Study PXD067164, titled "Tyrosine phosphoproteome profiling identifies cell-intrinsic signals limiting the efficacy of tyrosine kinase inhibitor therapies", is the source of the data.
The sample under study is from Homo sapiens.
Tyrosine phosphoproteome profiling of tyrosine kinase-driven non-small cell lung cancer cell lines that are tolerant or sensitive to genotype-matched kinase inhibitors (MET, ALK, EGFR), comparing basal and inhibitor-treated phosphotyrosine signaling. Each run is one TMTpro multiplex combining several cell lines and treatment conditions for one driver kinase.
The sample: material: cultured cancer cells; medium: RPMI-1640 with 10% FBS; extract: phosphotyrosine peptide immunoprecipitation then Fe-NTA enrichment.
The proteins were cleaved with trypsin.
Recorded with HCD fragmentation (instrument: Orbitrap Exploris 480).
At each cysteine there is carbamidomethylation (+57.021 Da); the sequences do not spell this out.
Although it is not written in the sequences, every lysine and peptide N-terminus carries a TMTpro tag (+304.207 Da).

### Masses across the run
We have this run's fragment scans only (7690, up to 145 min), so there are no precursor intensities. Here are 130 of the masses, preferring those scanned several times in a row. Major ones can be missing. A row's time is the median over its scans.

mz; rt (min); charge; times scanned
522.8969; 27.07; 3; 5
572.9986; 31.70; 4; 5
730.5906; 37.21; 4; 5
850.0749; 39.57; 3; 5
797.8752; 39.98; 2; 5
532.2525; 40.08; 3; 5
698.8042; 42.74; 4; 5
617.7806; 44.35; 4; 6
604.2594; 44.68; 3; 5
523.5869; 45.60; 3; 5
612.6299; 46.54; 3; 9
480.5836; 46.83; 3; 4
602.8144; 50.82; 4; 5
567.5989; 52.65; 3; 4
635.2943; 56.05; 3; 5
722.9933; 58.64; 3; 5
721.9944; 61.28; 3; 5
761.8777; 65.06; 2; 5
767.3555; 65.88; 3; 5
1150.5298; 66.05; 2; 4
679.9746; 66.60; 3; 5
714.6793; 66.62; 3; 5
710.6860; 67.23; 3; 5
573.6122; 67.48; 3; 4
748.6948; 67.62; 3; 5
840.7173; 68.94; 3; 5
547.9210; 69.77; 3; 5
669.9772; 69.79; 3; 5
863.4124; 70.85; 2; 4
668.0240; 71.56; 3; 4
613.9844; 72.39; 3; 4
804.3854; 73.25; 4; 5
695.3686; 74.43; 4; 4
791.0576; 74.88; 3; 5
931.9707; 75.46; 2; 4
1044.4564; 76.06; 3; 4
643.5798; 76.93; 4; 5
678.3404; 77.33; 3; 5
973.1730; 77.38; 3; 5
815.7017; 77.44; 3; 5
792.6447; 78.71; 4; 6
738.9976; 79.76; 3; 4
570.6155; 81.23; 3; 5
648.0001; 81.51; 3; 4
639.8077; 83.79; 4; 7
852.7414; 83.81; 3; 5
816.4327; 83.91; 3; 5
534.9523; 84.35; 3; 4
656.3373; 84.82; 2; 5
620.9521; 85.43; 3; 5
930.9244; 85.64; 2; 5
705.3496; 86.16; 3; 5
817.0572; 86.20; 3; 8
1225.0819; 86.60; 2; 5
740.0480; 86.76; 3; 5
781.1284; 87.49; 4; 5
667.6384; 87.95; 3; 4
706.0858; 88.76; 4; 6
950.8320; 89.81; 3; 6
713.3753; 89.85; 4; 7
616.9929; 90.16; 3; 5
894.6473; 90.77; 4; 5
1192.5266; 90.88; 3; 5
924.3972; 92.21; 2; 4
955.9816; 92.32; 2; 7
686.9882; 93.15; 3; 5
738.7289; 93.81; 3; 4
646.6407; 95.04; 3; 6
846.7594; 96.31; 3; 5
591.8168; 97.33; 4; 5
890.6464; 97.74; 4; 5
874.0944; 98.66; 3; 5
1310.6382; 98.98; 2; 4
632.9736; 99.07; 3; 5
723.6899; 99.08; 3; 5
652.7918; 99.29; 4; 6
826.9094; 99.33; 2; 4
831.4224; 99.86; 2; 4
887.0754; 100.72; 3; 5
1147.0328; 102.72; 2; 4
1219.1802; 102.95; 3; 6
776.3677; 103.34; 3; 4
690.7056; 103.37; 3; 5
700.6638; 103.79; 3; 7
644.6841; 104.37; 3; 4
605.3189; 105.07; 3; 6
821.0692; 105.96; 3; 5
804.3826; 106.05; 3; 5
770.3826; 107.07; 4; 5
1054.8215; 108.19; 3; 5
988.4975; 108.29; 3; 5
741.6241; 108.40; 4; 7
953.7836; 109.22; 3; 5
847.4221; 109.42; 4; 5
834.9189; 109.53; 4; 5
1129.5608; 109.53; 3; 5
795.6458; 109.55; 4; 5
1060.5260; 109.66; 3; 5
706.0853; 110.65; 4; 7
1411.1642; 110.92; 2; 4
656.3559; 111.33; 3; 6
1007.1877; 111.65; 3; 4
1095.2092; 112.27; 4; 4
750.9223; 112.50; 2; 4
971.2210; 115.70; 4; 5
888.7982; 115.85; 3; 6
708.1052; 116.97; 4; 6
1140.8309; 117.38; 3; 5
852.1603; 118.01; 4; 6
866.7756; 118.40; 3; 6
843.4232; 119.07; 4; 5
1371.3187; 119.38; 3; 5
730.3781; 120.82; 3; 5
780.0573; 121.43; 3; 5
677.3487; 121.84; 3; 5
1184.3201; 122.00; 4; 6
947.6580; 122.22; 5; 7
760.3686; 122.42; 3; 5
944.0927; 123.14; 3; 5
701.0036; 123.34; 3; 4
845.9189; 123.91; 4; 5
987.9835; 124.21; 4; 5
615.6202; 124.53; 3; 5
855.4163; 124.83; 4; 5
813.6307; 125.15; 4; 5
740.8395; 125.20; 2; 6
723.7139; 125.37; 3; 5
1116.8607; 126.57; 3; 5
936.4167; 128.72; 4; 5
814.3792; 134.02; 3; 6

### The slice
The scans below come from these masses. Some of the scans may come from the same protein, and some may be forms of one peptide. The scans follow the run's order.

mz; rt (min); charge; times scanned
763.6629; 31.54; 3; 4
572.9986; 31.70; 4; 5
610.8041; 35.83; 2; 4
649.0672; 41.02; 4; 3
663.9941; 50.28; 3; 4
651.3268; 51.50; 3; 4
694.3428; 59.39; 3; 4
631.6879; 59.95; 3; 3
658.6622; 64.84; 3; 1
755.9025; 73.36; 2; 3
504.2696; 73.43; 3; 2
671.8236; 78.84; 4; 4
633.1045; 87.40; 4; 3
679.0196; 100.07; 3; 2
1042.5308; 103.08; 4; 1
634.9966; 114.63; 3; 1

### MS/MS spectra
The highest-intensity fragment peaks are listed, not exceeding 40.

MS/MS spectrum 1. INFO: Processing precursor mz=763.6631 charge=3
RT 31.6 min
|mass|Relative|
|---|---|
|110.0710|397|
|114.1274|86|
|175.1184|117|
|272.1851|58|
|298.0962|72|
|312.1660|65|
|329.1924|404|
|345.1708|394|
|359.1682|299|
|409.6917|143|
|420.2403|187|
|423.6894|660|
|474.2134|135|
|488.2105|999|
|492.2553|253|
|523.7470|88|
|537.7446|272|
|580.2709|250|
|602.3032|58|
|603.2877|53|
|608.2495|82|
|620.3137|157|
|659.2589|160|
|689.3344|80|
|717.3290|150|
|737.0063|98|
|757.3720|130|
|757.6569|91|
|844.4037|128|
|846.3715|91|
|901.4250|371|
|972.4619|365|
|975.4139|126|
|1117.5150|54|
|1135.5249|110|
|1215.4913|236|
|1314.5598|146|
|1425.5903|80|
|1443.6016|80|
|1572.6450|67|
Annotated peaks:
- immonium H, 110.0710
- y1, 175.1184
- CH internal, 298.0962
- y3-NH3, 312.1660
- y3, 329.1924
- b3^2, 359.1682
- b1, 420.2403
- b4^2, 423.6894
- b5^2, 488.2105
- y4, 492.2553
- b6^2, 537.7446
- b2, 580.2709
- y5-NH3, 603.2877
- y10^2, 608.2495
- y5, 620.3137
- b7^2, 659.2589
- a3, 689.3344
- b3, 717.3290
- y6, 757.3720
- prec-H2O^3, 757.6569
- y7, 844.4037
- b4, 846.3715
- y8, 901.4250
- y9, 972.4619
- b5, 975.4139
- y10, 1215.4913
- y11, 1314.5598
- y12-H2O, 1425.5903
- y12, 1443.6016
- y13, 1572.6450
Possible identities:
#1 DCHEEVY[+79.9663]AGSHQYPGR (near certain)

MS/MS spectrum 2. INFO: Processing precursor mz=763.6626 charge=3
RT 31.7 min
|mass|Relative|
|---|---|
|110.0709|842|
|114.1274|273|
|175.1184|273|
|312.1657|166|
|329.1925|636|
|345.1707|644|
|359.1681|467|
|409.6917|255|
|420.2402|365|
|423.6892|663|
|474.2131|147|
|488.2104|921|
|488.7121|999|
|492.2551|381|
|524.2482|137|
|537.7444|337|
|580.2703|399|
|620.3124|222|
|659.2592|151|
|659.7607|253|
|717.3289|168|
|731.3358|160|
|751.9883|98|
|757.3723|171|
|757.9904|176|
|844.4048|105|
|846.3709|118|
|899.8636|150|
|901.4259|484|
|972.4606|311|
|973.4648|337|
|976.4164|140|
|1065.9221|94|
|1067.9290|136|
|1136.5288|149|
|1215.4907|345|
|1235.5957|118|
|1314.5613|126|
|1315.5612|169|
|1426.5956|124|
Same precursor as scan 1 and at about the same time. The peaks in common include that scan's y4, y5, y6, y7, y8, y9, y10 and y11.
Annotated peaks:
- immonium H, 110.0709
- y1, 175.1184
- y3-NH3, 312.1657
- y3, 329.1925
- b3^2, 359.1681
- b1, 420.2402
- b4^2, 423.6892
- b5^2, 488.2104
- b5^2+i, 488.7121
- y4, 492.2551
- b6^2, 537.7444
- b2, 580.2703
- y5, 620.3124
- b7^2, 659.2592
- b3, 717.3289
- y6, 757.3723
- prec-NH3^3, 757.9904
- y7, 844.4048
- b4, 846.3709
- y8, 901.4259
- y9, 972.4606
- y9+i, 973.4648
- y10, 1215.4907
- y11, 1314.5613
- y11+i, 1315.5612
Possible identities:
#1 DCHEEVY[+79.9663]AGSHQYPGR (near certain)

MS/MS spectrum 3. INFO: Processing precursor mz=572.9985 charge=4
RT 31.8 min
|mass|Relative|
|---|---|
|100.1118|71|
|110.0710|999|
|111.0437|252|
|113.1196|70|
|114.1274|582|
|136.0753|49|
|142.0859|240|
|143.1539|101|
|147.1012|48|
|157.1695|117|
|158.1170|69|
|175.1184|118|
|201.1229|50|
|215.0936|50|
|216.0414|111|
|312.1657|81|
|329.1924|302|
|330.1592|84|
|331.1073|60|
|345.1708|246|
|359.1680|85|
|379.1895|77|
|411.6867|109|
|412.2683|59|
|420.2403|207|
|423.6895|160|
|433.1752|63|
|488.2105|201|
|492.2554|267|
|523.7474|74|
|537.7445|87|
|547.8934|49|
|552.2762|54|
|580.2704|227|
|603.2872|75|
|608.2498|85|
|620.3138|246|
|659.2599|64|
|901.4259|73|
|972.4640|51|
Same neutral mass as scan 2, at another charge and at about the same time. Shared peaks include that scan's b6^2, b7^2, y1, y3, y4, y5, y8 and y9.
Annotated peaks:
- immonium H, 110.0710
- immonium Y, 136.0753
- y1, 175.1184
- immonium Y(ph), 216.0414
- y3-NH3, 312.1657
- y3, 329.1924
- b3^2, 359.1680
- y6^2, 379.1895
- b1, 420.2403
- b4^2, 423.6895
- b5^2, 488.2105
- y4, 492.2554
- b6^2, 537.7445
- a2, 552.2762
- b2, 580.2704
- y5-NH3, 603.2872
- y10^2, 608.2498
- y5, 620.3138
- b7^2, 659.2599
- y8, 901.4259
- y9, 972.4640
Possible identities:
#1 DCHEEVY[+79.9663]AGSHQYPGR (near certain)

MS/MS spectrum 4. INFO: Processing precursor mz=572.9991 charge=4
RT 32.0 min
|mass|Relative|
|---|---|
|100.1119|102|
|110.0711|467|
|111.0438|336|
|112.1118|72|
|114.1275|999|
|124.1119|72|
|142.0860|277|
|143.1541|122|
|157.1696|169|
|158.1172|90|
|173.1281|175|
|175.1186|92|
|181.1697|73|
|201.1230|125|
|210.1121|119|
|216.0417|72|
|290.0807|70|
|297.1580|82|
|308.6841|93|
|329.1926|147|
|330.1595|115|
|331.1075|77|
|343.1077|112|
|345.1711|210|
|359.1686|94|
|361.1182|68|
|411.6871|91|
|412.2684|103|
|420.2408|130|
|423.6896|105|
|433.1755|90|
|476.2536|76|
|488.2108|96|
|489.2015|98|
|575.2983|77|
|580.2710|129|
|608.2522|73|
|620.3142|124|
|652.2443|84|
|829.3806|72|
Same neutral mass as scan 1, at another charge and at about the same time. The peaks in common include that scan's b2, b3^2, b4^2, b5^2, y1, y3, y5 and y10^2.
Annotated peaks:
- immonium H, 110.0711
- y1, 175.1186
- immonium Y(ph), 216.0417
- y3, 329.1926
- b3^2, 359.1686
- b1, 420.2408
- b4^2, 423.6896
- b5^2, 488.2108
- b2, 580.2710
- y10^2, 608.2522
- y5, 620.3142
Possible identities:
#1 DCHEEVY[+79.9663]AGSHQYPGR (very likely)

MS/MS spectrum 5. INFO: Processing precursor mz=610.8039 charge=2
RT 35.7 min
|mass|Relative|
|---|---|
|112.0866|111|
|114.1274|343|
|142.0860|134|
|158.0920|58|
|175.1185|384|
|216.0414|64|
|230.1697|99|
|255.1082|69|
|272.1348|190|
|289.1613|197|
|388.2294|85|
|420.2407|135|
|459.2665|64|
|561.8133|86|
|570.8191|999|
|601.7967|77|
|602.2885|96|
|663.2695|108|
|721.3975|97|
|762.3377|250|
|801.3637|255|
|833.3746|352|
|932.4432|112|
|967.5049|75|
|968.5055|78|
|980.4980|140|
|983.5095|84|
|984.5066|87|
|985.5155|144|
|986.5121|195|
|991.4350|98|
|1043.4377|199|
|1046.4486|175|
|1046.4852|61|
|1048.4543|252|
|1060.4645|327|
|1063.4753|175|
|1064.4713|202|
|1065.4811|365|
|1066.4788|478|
Annotated peaks:
- immonium R-NH3, 112.0866
- y1-NH3, 158.0920
- y1, 175.1185
- immonium Y(ph), 216.0414
- y2-NH3, 272.1348
- y2, 289.1613
- y3, 388.2294
- b1, 420.2407
- y4, 459.2665
- prec-H3PO4^2, 561.8133
- prec-H2O^2, 601.7967
- prec-NH3^2, 602.2885
- b2, 663.2695
- b3, 762.3377
- y6, 801.3637
- b4, 833.3746
- b5, 932.4432
- b6, 1046.4852
Possible identities:
#1 DY[+79.9663]VAVNR (near certain)

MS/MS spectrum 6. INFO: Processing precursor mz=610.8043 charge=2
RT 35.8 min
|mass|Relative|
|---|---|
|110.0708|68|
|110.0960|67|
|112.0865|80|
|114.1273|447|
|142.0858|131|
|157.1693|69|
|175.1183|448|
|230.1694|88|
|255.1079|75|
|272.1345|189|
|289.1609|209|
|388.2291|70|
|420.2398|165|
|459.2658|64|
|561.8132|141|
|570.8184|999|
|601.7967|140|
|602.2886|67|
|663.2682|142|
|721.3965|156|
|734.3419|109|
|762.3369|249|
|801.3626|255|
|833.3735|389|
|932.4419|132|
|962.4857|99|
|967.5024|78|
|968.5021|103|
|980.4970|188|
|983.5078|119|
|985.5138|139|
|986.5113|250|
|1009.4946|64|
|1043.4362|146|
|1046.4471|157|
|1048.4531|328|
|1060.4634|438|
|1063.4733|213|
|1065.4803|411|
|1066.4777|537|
The same precursor as scan 5 and at about the same time. Shared peaks include scan 5's b3, b4, b5, y1, y2, y3, y4 and y6.
Annotated peaks:
- immonium R-NH3, 112.0865
- y1, 175.1183
- y2-NH3, 272.1345
- y2, 289.1609
- y3, 388.2291
- b1, 420.2398
- y4, 459.2658
- prec-H3PO4^2, 561.8132
- prec-H2O^2, 601.7967
- prec-NH3^2, 602.2886
- b2, 663.2682
- a3, 734.3419
- b3, 762.3369
- y6, 801.3626
- b4, 833.3735
- b5, 932.4419
Possible identities:
#1 DY[+79.9663]VAVNR (near certain)

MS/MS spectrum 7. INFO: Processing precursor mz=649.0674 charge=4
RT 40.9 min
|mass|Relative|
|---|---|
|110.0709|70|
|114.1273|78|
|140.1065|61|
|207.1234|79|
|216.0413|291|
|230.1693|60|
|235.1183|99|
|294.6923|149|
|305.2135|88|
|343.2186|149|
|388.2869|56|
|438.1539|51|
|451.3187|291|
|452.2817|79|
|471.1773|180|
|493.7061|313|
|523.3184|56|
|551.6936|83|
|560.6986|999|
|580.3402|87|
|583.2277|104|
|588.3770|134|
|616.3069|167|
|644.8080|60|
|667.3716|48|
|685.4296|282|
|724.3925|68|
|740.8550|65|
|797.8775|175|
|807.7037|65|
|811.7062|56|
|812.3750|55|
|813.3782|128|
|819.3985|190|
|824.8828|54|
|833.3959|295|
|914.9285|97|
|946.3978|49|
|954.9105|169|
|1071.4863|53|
Annotated peaks:
- immonium H, 110.0709
- PH-CO internal, 207.1234
- immonium Y(ph), 216.0413
- PH internal, 235.1183
- y2^2, 294.6923
- intact tag, 305.2135
- y3^2, 343.2186
- y1, 451.3187
- b1, 452.2817
- b2, 523.3184
- b3, 580.3402
- y2, 588.3770
- prec-NH3^4, 644.8080
- b4, 667.3716
- y3, 685.4296
- b5, 724.3925
- b11^2, 740.8550
- b12^2, 797.8775
- b13-NH3^2, 824.8828
- b13^2, 833.3959
- b14-NH3^2, 946.3978
- b14^2, 954.9105
- y16^2, 1071.4863
Possible identities:
#1 FAGSGNEENRNNAY[+79.9663]PHK (near certain)

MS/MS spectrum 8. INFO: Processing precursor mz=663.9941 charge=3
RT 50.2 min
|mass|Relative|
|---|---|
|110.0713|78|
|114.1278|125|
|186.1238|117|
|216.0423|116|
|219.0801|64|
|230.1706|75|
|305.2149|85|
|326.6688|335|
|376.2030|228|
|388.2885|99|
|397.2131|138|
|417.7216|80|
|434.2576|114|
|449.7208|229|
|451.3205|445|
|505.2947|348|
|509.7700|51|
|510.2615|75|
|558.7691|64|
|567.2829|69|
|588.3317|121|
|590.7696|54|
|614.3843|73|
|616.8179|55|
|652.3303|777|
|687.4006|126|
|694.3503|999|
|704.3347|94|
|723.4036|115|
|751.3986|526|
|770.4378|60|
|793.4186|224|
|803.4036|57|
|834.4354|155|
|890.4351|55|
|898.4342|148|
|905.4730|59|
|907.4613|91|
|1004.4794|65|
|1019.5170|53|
Annotated peaks:
- immonium Y(ph), 216.0423
- AM[+15.9949] internal, 219.0801
- intact tag, 305.2149
- y3^2, 397.2131
- b1, 434.2576
- y1, 451.3205
- b2, 505.2947
- b3-CH4SO, 588.3317
- b3, 652.3303
- b4-CH4SO, 687.4006
- y2, 694.3503
- a4, 723.4036
- b4, 751.3986
- y3, 793.4186
- b5-CH4SO, 834.4354
- y4-NH3, 890.4351
- b5, 898.4342
- b6-CH4SO, 905.4730
- y4, 907.4613
- y5-NH3, 1004.4794
- b7-CH4SO, 1019.5170
Possible identities:
#1 EAM[+15.9949]VM[+15.9949]ANNVY[+79.9663]K (near certain)

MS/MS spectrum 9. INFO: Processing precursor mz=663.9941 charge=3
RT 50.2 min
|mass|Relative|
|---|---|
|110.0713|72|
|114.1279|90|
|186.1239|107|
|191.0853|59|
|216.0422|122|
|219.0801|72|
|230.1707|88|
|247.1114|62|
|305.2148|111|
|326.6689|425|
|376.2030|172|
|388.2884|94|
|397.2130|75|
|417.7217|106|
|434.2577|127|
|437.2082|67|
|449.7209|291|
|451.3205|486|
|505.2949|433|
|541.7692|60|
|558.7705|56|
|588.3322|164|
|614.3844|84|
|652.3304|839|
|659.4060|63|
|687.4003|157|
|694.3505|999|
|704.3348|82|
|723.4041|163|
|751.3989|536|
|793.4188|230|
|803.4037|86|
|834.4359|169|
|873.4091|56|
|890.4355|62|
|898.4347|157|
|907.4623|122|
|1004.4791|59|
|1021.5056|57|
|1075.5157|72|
The same precursor as scan 8 and at about the same time. Shared peaks include scan 8's b3, b4, b5, y1, y2, y3, y3^2 and y4.
Annotated peaks:
- AM[+15.9949]-CO internal, 191.0853
- immonium Y(ph), 216.0422
- AM[+15.9949] internal, 219.0801
- M[+15.9949]V internal, 247.1114
- intact tag, 305.2148
- y3^2, 397.2130
- b1, 434.2577
- y1, 451.3205
- b2, 505.2949
- b3-CH4SO, 588.3322
- b3, 652.3304
- b4-CH4SO, 687.4003
- y2, 694.3505
- a4, 723.4041
- b4, 751.3989
- y3, 793.4188
- b5-CH4SO, 834.4359
- y4-NH3, 890.4355
- b5, 898.4347
- y4, 907.4623
- y5-NH3, 1004.4791
- y5, 1021.5056
- y6-NH3, 1075.5157
Possible identities:
#1 EAM[+15.9949]VM[+15.9949]ANNVY[+79.9663]K (near certain)

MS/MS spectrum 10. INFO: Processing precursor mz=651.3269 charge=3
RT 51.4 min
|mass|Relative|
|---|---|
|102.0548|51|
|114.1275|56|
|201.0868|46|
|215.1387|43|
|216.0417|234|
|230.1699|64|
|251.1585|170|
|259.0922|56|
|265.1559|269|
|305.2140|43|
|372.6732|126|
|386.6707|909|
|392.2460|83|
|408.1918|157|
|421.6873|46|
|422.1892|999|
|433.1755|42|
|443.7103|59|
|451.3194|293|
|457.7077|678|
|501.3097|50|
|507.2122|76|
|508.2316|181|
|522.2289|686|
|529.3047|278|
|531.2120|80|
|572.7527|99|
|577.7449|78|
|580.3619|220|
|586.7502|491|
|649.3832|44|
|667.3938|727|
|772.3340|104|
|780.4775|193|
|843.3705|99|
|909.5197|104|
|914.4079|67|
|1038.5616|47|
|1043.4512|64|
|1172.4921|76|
Annotated peaks:
- immonium E, 102.0548
- AE internal, 201.0868
- immonium Y(ph), 216.0417
- EE internal, 259.0922
- b2^2, 265.1559
- intact tag, 305.2140
- b3^2, 386.6707
- b1, 392.2460
- b4^2, 422.1892
- y1, 451.3194
- b5^2, 457.7077
- a2, 501.3097
- b6^2, 522.2289
- b2, 529.3047
- b7-H2O^2, 577.7449
- y2, 580.3619
- b7^2, 586.7502
- y3-H2O, 649.3832
- y3, 667.3938
- b3, 772.3340
- y4, 780.4775
- b4, 843.3705
- y5, 909.5197
- b5, 914.4079
- y6, 1038.5616
- b6, 1043.4512
- b7, 1172.4921
Possible identities:
#1 SHY[+79.9663]AAEEISEK (near certain)

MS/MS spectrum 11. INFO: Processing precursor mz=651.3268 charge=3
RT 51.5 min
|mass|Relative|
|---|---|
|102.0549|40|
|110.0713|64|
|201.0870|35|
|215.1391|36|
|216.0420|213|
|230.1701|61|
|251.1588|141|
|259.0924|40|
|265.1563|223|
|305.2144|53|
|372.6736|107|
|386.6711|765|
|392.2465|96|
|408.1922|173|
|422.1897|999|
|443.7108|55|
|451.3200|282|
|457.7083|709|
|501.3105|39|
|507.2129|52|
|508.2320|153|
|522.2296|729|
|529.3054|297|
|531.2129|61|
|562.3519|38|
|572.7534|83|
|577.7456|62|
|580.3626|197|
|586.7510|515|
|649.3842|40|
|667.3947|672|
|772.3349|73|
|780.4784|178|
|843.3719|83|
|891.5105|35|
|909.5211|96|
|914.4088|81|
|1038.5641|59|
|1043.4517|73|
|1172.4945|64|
Same precursor as scan 10 and at about the same time. Shared peaks include scan 10's b7, b7^2, y1, y2, y3, y4, y5 and y6.
Annotated peaks:
- immonium E, 102.0549
- immonium H, 110.0713
- AE internal, 201.0870
- immonium Y(ph), 216.0420
- EE internal, 259.0924
- b2^2, 265.1563
- intact tag, 305.2144
- b3^2, 386.6711
- b1, 392.2465
- b4^2, 422.1897
- y1, 451.3200
- b5^2, 457.7083
- a2, 501.3105
- b6^2, 522.2296
- b2, 529.3054
- y2-H2O, 562.3519
- b7-H2O^2, 577.7456
- y2, 580.3626
- b7^2, 586.7510
- y3-H2O, 649.3842
- y3, 667.3947
- b3, 772.3349
- y4, 780.4784
- b4, 843.3719
- y5-H2O, 891.5105
- y5, 909.5211
- b5, 914.4088
- y6, 1038.5641
- b6, 1043.4517
- b7, 1172.4945
Possible identities:
#1 SHY[+79.9663]AAEEISEK (near certain)

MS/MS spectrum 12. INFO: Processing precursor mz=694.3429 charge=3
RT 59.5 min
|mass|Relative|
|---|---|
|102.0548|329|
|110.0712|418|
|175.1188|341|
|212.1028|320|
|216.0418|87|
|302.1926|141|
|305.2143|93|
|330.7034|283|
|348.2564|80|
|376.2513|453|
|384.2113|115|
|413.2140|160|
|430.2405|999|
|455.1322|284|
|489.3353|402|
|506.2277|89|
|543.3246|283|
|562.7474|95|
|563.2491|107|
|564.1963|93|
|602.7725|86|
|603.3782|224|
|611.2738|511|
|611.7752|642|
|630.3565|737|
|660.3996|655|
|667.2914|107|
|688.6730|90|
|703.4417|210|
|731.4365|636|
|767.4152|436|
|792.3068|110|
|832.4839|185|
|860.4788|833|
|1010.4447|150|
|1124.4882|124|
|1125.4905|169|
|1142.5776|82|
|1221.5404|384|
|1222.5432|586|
Annotated peaks:
- immonium E, 102.0548
- immonium H, 110.0712
- y1, 175.1188
- PN internal, 212.1028
- immonium Y(ph), 216.0418
- intact tag, 305.2143
- a1, 348.2564
- b1, 376.2513
- y7^2, 384.2113
- y4-NH3, 413.2140
- y4, 430.2405
- PNY[+79.9663] internal, 455.1322
- b2, 489.3353
- y5, 543.3246
- y9^2, 562.7474
- y9^2+i, 563.2491
- b3, 603.3782
- y10^2, 611.2738
- y10^2+i, 611.7752
- y6, 630.3565
- b4, 660.3996
- prec-NH3^3, 688.6730
- a5, 703.4417
- b5, 731.4365
- y7, 767.4152
- PNY[+79.9663]HSL internal, 792.3068
- a6, 832.4839
- b6, 860.4788
- y8, 1010.4447
- y9, 1124.4882
- y9+i, 1125.4905
- y10, 1221.5404
Possible identities:
#1 ALNGAEPNY[+79.9663]HSLPSAR (near certain)

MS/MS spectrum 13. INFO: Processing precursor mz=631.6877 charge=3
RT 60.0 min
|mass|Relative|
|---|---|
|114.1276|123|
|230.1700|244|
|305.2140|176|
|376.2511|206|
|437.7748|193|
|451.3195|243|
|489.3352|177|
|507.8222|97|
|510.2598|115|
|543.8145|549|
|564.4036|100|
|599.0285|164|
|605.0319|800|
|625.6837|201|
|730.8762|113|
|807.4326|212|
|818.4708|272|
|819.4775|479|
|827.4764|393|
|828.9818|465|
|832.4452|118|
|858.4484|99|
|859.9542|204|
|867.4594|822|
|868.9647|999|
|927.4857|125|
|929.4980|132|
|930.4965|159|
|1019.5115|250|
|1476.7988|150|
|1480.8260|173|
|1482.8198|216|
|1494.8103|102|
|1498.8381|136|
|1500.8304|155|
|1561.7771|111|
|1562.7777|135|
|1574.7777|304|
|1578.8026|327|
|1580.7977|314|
Annotated peaks:
- intact tag, 305.2140
- b1, 376.2511
- b5^2, 437.7748
- y1, 451.3195
- b2, 489.3352
- y5^2, 510.2598
- b7^2, 543.8145
- y2, 564.4036
- prec-H3PO4^3, 599.0285
- prec-H2O^3, 625.6837
- y3, 807.4326
- y5, 1019.5115
Possible identities:
#1 ALTQRPDY[+79.9663]IK (near certain)

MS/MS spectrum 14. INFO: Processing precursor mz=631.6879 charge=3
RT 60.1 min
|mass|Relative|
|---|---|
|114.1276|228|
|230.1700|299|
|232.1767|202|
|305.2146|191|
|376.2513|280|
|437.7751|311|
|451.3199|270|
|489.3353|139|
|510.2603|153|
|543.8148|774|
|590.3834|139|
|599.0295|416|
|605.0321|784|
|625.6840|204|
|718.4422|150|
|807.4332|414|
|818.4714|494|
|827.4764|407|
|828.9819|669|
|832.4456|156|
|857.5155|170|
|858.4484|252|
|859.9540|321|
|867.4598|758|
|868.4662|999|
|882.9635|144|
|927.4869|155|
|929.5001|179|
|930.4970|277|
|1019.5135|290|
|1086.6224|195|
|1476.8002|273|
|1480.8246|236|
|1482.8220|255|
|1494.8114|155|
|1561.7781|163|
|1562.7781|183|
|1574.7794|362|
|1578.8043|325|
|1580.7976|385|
Same precursor as scan 13 and at about the same time. The peaks in common include scan 13's b1, b2, b5^2, b7^2, y1, y3, y5 and y5^2.
Annotated peaks:
- intact tag, 305.2146
- b1, 376.2513
- b5^2, 437.7751
- y1, 451.3199
- b2, 489.3353
- y5^2, 510.2603
- b7^2, 543.8148
- b3, 590.3834
- prec-H3PO4^3, 599.0295
- prec-H2O^3, 625.6840
- b4, 718.4422
- y3, 807.4332
- b5-NH3, 857.5155
- y5, 1019.5135
- b7, 1086.6224
Possible identities:
#1 ALTQRPDY[+79.9663]IK (near certain)

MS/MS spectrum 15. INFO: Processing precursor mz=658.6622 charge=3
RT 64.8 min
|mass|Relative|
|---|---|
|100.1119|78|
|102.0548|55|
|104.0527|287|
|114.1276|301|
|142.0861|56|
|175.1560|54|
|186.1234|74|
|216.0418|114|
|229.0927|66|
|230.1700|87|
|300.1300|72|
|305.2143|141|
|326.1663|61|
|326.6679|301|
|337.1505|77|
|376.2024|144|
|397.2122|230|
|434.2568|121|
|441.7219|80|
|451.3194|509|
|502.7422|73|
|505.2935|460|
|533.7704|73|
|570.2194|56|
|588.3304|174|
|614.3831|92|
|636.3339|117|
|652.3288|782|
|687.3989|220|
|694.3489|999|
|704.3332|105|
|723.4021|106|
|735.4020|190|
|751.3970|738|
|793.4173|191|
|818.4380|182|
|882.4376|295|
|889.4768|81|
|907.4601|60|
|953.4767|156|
Relative to scan 8, this peptide measures about 16.00 Da lighter. The peaks in common include that scan's b2, b3, b4, y1, y2, y3, y3^2 and y4. Shifted by that mass: scan 8's b5 to 882.4376.
Annotated peaks:
- immonium E, 102.0548
- immonium M, 104.0527
- immonium Y(ph), 216.0418
- NN internal, 229.0927
- ANN internal, 300.1300
- intact tag, 305.2143
- y3^2, 397.2122
- b1, 434.2568
- y1, 451.3194
- y5-NH3^2, 502.7422
- b2, 505.2935
- b3-CH4SO, 588.3304
- b3, 652.3288
- b4-CH4SO, 687.3989
- y2, 694.3489
- a4, 723.4021
- b4, 751.3970
- y3, 793.4173
- b5-CH4SO, 818.4380
- b5, 882.4376
- b6-CH4SO, 889.4768
- y4, 907.4601
- b6, 953.4767
Possible identities:
#1 EAM[+15.9949]VMANNVY[+79.9663]K (near certain)

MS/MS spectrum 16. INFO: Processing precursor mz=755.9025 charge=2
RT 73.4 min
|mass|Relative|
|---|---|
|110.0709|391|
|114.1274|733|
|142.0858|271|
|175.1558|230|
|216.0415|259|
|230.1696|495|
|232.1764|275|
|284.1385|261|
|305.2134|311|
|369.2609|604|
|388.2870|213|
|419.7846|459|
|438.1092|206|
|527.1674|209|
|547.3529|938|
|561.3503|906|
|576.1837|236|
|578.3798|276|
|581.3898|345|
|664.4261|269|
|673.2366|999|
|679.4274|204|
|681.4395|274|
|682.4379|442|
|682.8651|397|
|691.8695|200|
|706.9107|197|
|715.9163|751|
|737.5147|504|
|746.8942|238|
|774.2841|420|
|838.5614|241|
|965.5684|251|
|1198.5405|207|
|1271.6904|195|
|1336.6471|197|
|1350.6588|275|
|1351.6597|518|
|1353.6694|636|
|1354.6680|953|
Annotated peaks:
- intact tag, 305.2134
- y5, 673.2366
- prec-H3PO4^2, 706.9107
- b1, 737.5147
- prec-H2O^2, 746.8942
- y6, 774.2841
- b2, 838.5614
Possible identities:
#1 KTMGT[+79.9663]ER (very likely)

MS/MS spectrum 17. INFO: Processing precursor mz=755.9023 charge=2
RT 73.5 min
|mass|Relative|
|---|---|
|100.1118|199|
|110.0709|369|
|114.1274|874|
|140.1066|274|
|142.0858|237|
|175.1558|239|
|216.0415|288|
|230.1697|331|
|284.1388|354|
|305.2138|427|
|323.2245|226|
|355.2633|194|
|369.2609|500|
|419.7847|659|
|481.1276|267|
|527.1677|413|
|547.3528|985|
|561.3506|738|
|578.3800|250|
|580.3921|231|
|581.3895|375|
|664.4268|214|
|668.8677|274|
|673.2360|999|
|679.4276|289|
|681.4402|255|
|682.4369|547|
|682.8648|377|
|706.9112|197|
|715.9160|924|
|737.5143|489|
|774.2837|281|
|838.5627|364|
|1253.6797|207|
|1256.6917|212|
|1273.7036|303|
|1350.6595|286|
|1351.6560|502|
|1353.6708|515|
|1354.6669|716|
Same precursor as scan 16 and at about the same time. The peaks in common include scan 16's b1, b2, y5 and y6.
Annotated peaks:
- intact tag, 305.2138
- y5, 673.2360
- prec-H3PO4^2, 706.9112
- b1, 737.5143
- y6, 774.2837
- b2, 838.5627
Possible identities:
#1 KTMGT[+79.9663]ER (very likely)

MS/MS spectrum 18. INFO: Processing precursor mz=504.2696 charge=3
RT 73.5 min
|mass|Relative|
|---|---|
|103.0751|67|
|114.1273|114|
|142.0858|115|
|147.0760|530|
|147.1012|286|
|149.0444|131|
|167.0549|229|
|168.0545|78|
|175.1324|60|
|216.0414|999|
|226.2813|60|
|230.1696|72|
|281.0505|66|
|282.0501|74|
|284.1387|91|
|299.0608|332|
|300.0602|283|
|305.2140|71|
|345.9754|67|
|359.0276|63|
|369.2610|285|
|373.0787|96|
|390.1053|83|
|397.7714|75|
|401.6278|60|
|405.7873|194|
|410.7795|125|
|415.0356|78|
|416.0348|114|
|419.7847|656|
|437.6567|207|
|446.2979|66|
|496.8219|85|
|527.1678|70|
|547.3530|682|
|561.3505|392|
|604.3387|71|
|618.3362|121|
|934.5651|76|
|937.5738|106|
Annotated peaks:
- intact tag, 305.2140
- b1^2, 369.2610
- b2-H3PO4^2, 410.7795
Possible identities:
#1 KT[+79.9663]MGTER (likely)
#2 KTMGT[+79.9663]ER (long shot)

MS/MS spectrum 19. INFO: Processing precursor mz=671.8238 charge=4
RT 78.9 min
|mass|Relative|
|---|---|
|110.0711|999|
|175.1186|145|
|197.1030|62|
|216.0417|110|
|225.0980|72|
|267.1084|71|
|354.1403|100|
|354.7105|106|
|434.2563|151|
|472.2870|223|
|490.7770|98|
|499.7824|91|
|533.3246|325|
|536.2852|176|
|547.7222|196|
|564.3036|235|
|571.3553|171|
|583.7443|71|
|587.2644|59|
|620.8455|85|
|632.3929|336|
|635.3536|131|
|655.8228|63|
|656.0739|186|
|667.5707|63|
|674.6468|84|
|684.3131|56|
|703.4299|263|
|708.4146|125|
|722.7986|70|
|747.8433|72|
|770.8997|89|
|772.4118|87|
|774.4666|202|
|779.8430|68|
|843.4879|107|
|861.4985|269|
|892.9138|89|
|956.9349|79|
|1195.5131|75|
Annotated peaks:
- immonium H, 110.0711
- y1, 175.1186
- SH-CO internal, 197.1030
- immonium Y(ph), 216.0417
- SH internal, 225.0980
- HE internal, 267.1084
- SHE internal, 354.1403
- b1, 434.2563
- y4-CH4SO, 472.2870
- b7-H2O^2, 490.7770
- b7^2, 499.7824
- b2, 533.3246
- y4, 536.2852
- b8^2, 564.3036
- y5-CH4SO, 571.3553
- b9^2, 620.8455
- b3, 632.3929
- y5, 635.3536
- prec-CH4SO^4, 655.8228
- prec-CH4SO^4+i, 656.0739
- prec-NH3^4, 667.5707
- b4, 703.4299
- y6-CH4SO, 708.4146
- y11^2, 722.7986
- b12^2, 770.8997
- y6, 772.4118
- b5, 774.4666
- b6-H2O, 843.4879
- b6, 861.4985
- b14^2, 956.9349
- y9-CH4SO, 1195.5131
Possible identities:
#1 EVVAASHELGQDY[+79.9663]EHVTM[+15.9949]LR (near certain)

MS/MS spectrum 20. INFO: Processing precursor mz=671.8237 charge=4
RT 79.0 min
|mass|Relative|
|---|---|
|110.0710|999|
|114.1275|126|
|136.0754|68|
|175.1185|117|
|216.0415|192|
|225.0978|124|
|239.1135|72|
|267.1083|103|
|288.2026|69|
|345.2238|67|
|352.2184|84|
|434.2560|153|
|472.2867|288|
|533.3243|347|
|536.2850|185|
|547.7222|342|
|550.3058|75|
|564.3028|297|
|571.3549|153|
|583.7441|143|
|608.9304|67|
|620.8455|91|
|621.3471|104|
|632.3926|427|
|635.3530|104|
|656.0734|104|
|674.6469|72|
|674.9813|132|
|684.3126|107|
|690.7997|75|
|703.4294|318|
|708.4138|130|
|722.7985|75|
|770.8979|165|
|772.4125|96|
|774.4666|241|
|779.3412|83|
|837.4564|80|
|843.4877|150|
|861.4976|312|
The same precursor as scan 19 and at about the same time. The peaks in common include that scan's b8^2, b9^2, b12^2, y1, y4, y5, y6 and y11^2.
Annotated peaks:
- immonium H, 110.0710
- immonium Y, 136.0754
- y1, 175.1185
- immonium Y(ph), 216.0415
- SH internal, 225.0978
- HE-CO internal, 239.1135
- HE internal, 267.1083
- y2, 288.2026
- b1, 434.2560
- y4-CH4SO, 472.2867
- b2, 533.3243
- y4, 536.2850
- b8^2, 564.3028
- y5-CH4SO, 571.3549
- b9^2, 620.8455
- b9^2+i, 621.3471
- b3, 632.3926
- y5, 635.3530
- y11-CH4SO^2, 690.7997
- b4, 703.4294
- y6-CH4SO, 708.4138
- y11^2, 722.7985
- b12^2, 770.8979
- y6, 772.4125
- b5, 774.4666
- y12^2, 779.3412
- y7-CH4SO, 837.4564
- b6-H2O, 843.4877
- b6, 861.4976
Possible identities:
#1 EVVAASHELGQDY[+79.9663]EHVTM[+15.9949]LR (near certain)

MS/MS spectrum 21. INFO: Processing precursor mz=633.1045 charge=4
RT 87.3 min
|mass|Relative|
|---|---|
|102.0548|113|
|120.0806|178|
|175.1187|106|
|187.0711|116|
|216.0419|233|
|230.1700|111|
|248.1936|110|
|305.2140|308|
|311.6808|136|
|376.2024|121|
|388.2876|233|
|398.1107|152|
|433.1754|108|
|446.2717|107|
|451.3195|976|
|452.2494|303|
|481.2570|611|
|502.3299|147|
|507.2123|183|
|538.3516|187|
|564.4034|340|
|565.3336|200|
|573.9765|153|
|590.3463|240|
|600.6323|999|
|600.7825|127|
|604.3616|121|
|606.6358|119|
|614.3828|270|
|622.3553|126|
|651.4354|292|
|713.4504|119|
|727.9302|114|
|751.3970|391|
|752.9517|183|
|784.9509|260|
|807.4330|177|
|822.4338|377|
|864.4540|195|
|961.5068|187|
Annotated peaks:
- immonium E, 102.0548
- GE internal, 187.0711
- immonium Y(ph), 216.0419
- intact tag, 305.2140
- PGY[+79.9663] internal, 398.1107
- y1, 451.3195
- b1, 452.2494
- y5^2, 481.2570
- y2, 564.4034
- b2, 565.3336
- b3, 622.3553
- b8^2, 727.9302
- b4, 751.3970
- b9^2, 784.9509
- y3, 807.4330
- b5, 822.4338
- y4, 864.4540
- y5, 961.5068
Possible identities:
#1 M[+15.9949]LGEALSKNPGY[+79.9663]IK (near certain)

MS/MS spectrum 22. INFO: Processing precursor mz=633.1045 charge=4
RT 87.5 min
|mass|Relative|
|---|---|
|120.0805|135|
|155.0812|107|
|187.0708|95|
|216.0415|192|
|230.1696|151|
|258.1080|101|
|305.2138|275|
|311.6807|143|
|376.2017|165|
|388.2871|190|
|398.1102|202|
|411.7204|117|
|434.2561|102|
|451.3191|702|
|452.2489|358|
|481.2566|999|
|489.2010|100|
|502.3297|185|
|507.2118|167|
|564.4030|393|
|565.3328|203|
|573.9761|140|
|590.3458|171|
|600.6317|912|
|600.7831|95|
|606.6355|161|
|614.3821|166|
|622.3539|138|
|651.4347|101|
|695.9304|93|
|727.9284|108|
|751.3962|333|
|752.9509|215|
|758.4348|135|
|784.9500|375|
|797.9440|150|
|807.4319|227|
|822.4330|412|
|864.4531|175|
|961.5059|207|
The same precursor as scan 21 and at about the same time. The peaks in common include that scan's b8^2, b9^2, y1, y2, y3, y4, y5 and y5^2.
Annotated peaks:
- PG internal, 155.0812
- GE internal, 187.0708
- immonium Y(ph), 216.0415
- GEA internal, 258.1080
- intact tag, 305.2138
- PGY[+79.9663] internal, 398.1102
- y1, 451.3191
- b1, 452.2489
- y5^2, 481.2566
- y2, 564.4030
- b2, 565.3328
- b3, 622.3539
- b8^2, 727.9284
- b4, 751.3962
- b5-CH4SO, 758.4348
- b9^2, 784.9500
- y8^2, 797.9440
- y3, 807.4319
- b5, 822.4330
- y4, 864.4531
- y5, 961.5059
Possible identities:
#1 M[+15.9949]LGEALSKNPGY[+79.9663]IK (near certain)

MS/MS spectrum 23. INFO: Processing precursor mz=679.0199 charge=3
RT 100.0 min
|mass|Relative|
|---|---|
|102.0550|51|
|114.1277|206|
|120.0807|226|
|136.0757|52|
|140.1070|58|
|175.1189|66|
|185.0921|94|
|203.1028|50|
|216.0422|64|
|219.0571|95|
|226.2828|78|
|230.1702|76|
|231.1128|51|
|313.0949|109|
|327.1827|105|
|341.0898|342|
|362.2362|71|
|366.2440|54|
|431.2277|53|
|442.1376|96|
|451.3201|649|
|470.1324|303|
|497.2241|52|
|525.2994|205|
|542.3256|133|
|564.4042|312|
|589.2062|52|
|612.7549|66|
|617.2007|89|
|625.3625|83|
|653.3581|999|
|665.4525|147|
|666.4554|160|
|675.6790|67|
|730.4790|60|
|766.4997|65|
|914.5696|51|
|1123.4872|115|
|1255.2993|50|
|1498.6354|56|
Annotated peaks:
- immonium E, 102.0550
- immonium F, 120.0807
- immonium Y, 136.0757
- TT-H2O internal, 185.0921
- TT internal, 203.1028
- immonium Y(ph), 216.0422
- PY[+79.9663]-CO internal, 313.0949
- PY[+79.9663] internal, 341.0898
- b1, 362.2362
- y1, 451.3201
- PY[+79.9663]E internal, 470.1324
- b2, 525.2994
- y2, 564.4042
- PY[+79.9663]EF internal, 617.2007
- a3, 625.3625
- b3, 653.3581
- y3, 665.4525
- y4, 766.4997
Possible identities:
#1 GYQPY[+79.9663]EFTTLK (near certain)

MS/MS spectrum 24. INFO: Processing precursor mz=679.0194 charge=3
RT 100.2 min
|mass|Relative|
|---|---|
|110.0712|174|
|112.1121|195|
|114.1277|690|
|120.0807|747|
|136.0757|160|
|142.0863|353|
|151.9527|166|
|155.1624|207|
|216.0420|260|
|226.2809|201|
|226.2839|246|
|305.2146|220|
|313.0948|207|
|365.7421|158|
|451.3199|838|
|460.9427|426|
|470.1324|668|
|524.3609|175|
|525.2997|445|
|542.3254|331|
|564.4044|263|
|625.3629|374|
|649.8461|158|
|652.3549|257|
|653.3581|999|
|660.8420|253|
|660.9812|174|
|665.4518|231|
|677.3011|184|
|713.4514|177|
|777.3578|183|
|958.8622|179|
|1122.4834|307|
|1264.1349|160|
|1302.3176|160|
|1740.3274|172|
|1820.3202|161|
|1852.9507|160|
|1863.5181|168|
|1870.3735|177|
The same precursor as scan 23 and at about the same time. The peaks in common include that scan's b2, b3, y1, y2 and y3.
Annotated peaks:
- immonium F, 120.0807
- immonium Y, 136.0757
- immonium Y(ph), 216.0420
- intact tag, 305.2146
- y1, 451.3199
- PY[+79.9663]E internal, 470.1324
- b2, 525.2997
- y2, 564.4044
- a3, 625.3629
- b3, 653.3581
- y3, 665.4518
- b6, 1122.4834
Possible identities:
#1 GYQPY[+79.9663]EFTTLK (near certain)

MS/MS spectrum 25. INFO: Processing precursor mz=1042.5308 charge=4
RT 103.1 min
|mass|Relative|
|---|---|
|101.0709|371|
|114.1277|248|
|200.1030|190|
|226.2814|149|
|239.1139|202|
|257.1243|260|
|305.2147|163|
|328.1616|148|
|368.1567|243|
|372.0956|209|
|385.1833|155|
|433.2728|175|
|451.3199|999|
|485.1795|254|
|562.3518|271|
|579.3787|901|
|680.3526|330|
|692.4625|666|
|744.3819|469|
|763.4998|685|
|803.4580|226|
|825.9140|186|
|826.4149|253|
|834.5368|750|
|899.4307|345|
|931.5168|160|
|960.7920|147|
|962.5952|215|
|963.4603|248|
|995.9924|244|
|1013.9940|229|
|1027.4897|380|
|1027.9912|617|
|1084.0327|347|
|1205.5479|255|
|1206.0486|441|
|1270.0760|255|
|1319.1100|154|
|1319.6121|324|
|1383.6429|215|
Annotated peaks:
- immonium Q, 101.0709
- AQ internal, 200.1030
- QQ internal, 257.1243
- intact tag, 305.2147
- AQQ internal, 328.1616
- Y[+79.9663]Q internal, 372.0956
- QQQ internal, 385.1833
- b1, 433.2728
- y1, 451.3199
- QLY[+79.9663] internal, 485.1795
- y2-NH3, 562.3518
- y2, 579.3787
- b8^2, 680.3526
- y3, 692.4625
- b9^2, 744.3819
- y4, 763.4998
- b4, 803.4580
- b10^2, 825.9140
- b10^2+i, 826.4149
- y5, 834.5368
- b11^2, 899.4307
- b5, 931.5168
- y6, 962.5952
- b12^2, 963.4603
- b13^2, 1027.4897
- b13^2+i, 1027.9912
- b14^2, 1084.0327
- b15^2, 1205.5479
- b15^2+i, 1206.0486
- b17^2, 1319.1100
- b17^2+i, 1319.6121
Possible identities:
#1 QLQEQHYQQYM[+15.9949]QQLY[+79.9663]QVQLAQQQAALQK (near certain)

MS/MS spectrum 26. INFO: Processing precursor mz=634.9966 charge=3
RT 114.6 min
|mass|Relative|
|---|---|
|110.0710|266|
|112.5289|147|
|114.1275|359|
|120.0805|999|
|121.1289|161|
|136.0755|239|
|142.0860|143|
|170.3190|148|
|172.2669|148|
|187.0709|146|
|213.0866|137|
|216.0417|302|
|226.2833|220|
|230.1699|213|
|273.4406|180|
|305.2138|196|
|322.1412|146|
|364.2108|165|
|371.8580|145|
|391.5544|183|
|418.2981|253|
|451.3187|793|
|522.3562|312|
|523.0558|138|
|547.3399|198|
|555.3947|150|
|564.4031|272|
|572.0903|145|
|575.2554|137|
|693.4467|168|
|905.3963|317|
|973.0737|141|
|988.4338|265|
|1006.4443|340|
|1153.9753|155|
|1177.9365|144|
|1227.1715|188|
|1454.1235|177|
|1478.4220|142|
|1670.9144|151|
Annotated peaks:
- immonium F, 120.0805
- immonium Y, 136.0755
- GE internal, 187.0709
- immonium Y(ph), 216.0417
- intact tag, 305.2138
- b1, 418.2981
- y1, 451.3187
- b2, 547.3399
- y2, 564.4031
- y3, 693.4467
- b4, 905.3963
- b5-H2O, 988.4338
- b5, 1006.4443
Possible identities:
#1 IEY[+79.9663]DTFGELK (near certain)

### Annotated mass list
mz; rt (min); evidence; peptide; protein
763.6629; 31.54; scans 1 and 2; DCHEEVY[+79.9663]AGSHQYPGR; ACBD3
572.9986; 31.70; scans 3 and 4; DCHEEVY[+79.9663]AGSHQYPGR; ACBD3
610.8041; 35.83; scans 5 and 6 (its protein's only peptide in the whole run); DY[+79.9663]VAVNR; HRH1 (rests on one peptide)
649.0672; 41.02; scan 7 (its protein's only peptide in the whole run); FAGSGNEENRNNAY[+79.9663]PHK; NHLRC2 (rests on one peptide)
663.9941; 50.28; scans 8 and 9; EAM[+15.9949]VM[+15.9949]ANNVY[+79.9663]K; ANAPC7
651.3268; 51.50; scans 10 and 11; SHY[+79.9663]AAEEISEK; SPTBN2
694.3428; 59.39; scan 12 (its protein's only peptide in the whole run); ALNGAEPNY[+79.9663]HSLPSAR; LAMTOR1 (rests on one peptide)
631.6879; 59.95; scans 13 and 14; ALTQRPDY[+79.9663]IK; ANAPC7
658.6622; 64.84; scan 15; EAM[+15.9949]VMANNVY[+79.9663]K; ANAPC7
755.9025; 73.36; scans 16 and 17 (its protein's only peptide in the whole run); KTMGT[+79.9663]ER; Putative uncharacterized protein FLJ38767 (A8MZ25) (rests on one peptide)
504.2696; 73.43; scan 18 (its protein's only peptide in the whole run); KT[+79.9663]MGTER (uncertain); Putative uncharacterized protein FLJ38767 (A8MZ25), if the peptide is right (rests on one peptide)
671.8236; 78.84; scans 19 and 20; EVVAASHELGQDY[+79.9663]EHVTM[+15.9949]LR; SPTBN2
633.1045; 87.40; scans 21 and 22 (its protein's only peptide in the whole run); M[+15.9949]LGEALSKNPGY[+79.9663]IK; PHB2 (rests on one peptide)
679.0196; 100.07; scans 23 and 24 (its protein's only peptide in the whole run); GYQPY[+79.9663]EFTTLK; ICA1 (rests on one peptide)
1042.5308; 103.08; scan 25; QLQEQHYQQYM[+15.9949]QQLY[+79.9663]QVQLAQQQAALQK; ACBD3
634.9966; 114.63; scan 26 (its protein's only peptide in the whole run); IEY[+79.9663]DTFGELK; FH (rests on one peptide)

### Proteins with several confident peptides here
- Scans 1, 2, 3, 4 and 25: 2 peptides of Golgi resident protein GCP60 (ACBD3, Q9H3P7). These scans cover residues 279-306 and 486-501 of its 528 residues.
- Scans 8, 9, 13, 14 and 15: 2 peptides of Anaphase-promoting complex subunit 7 (ANAPC7, Q9UJX3). These scans cover residues 391-401 and 434-443 of its 565 residues.
- Scans 10, 11, 19 and 20: 2 peptides of Spectrin beta chain, non-erythrocytic 2 (SPTBN2, O15020). These scans cover residues 1714-1733 and 1977-1987 of its 2390 residues.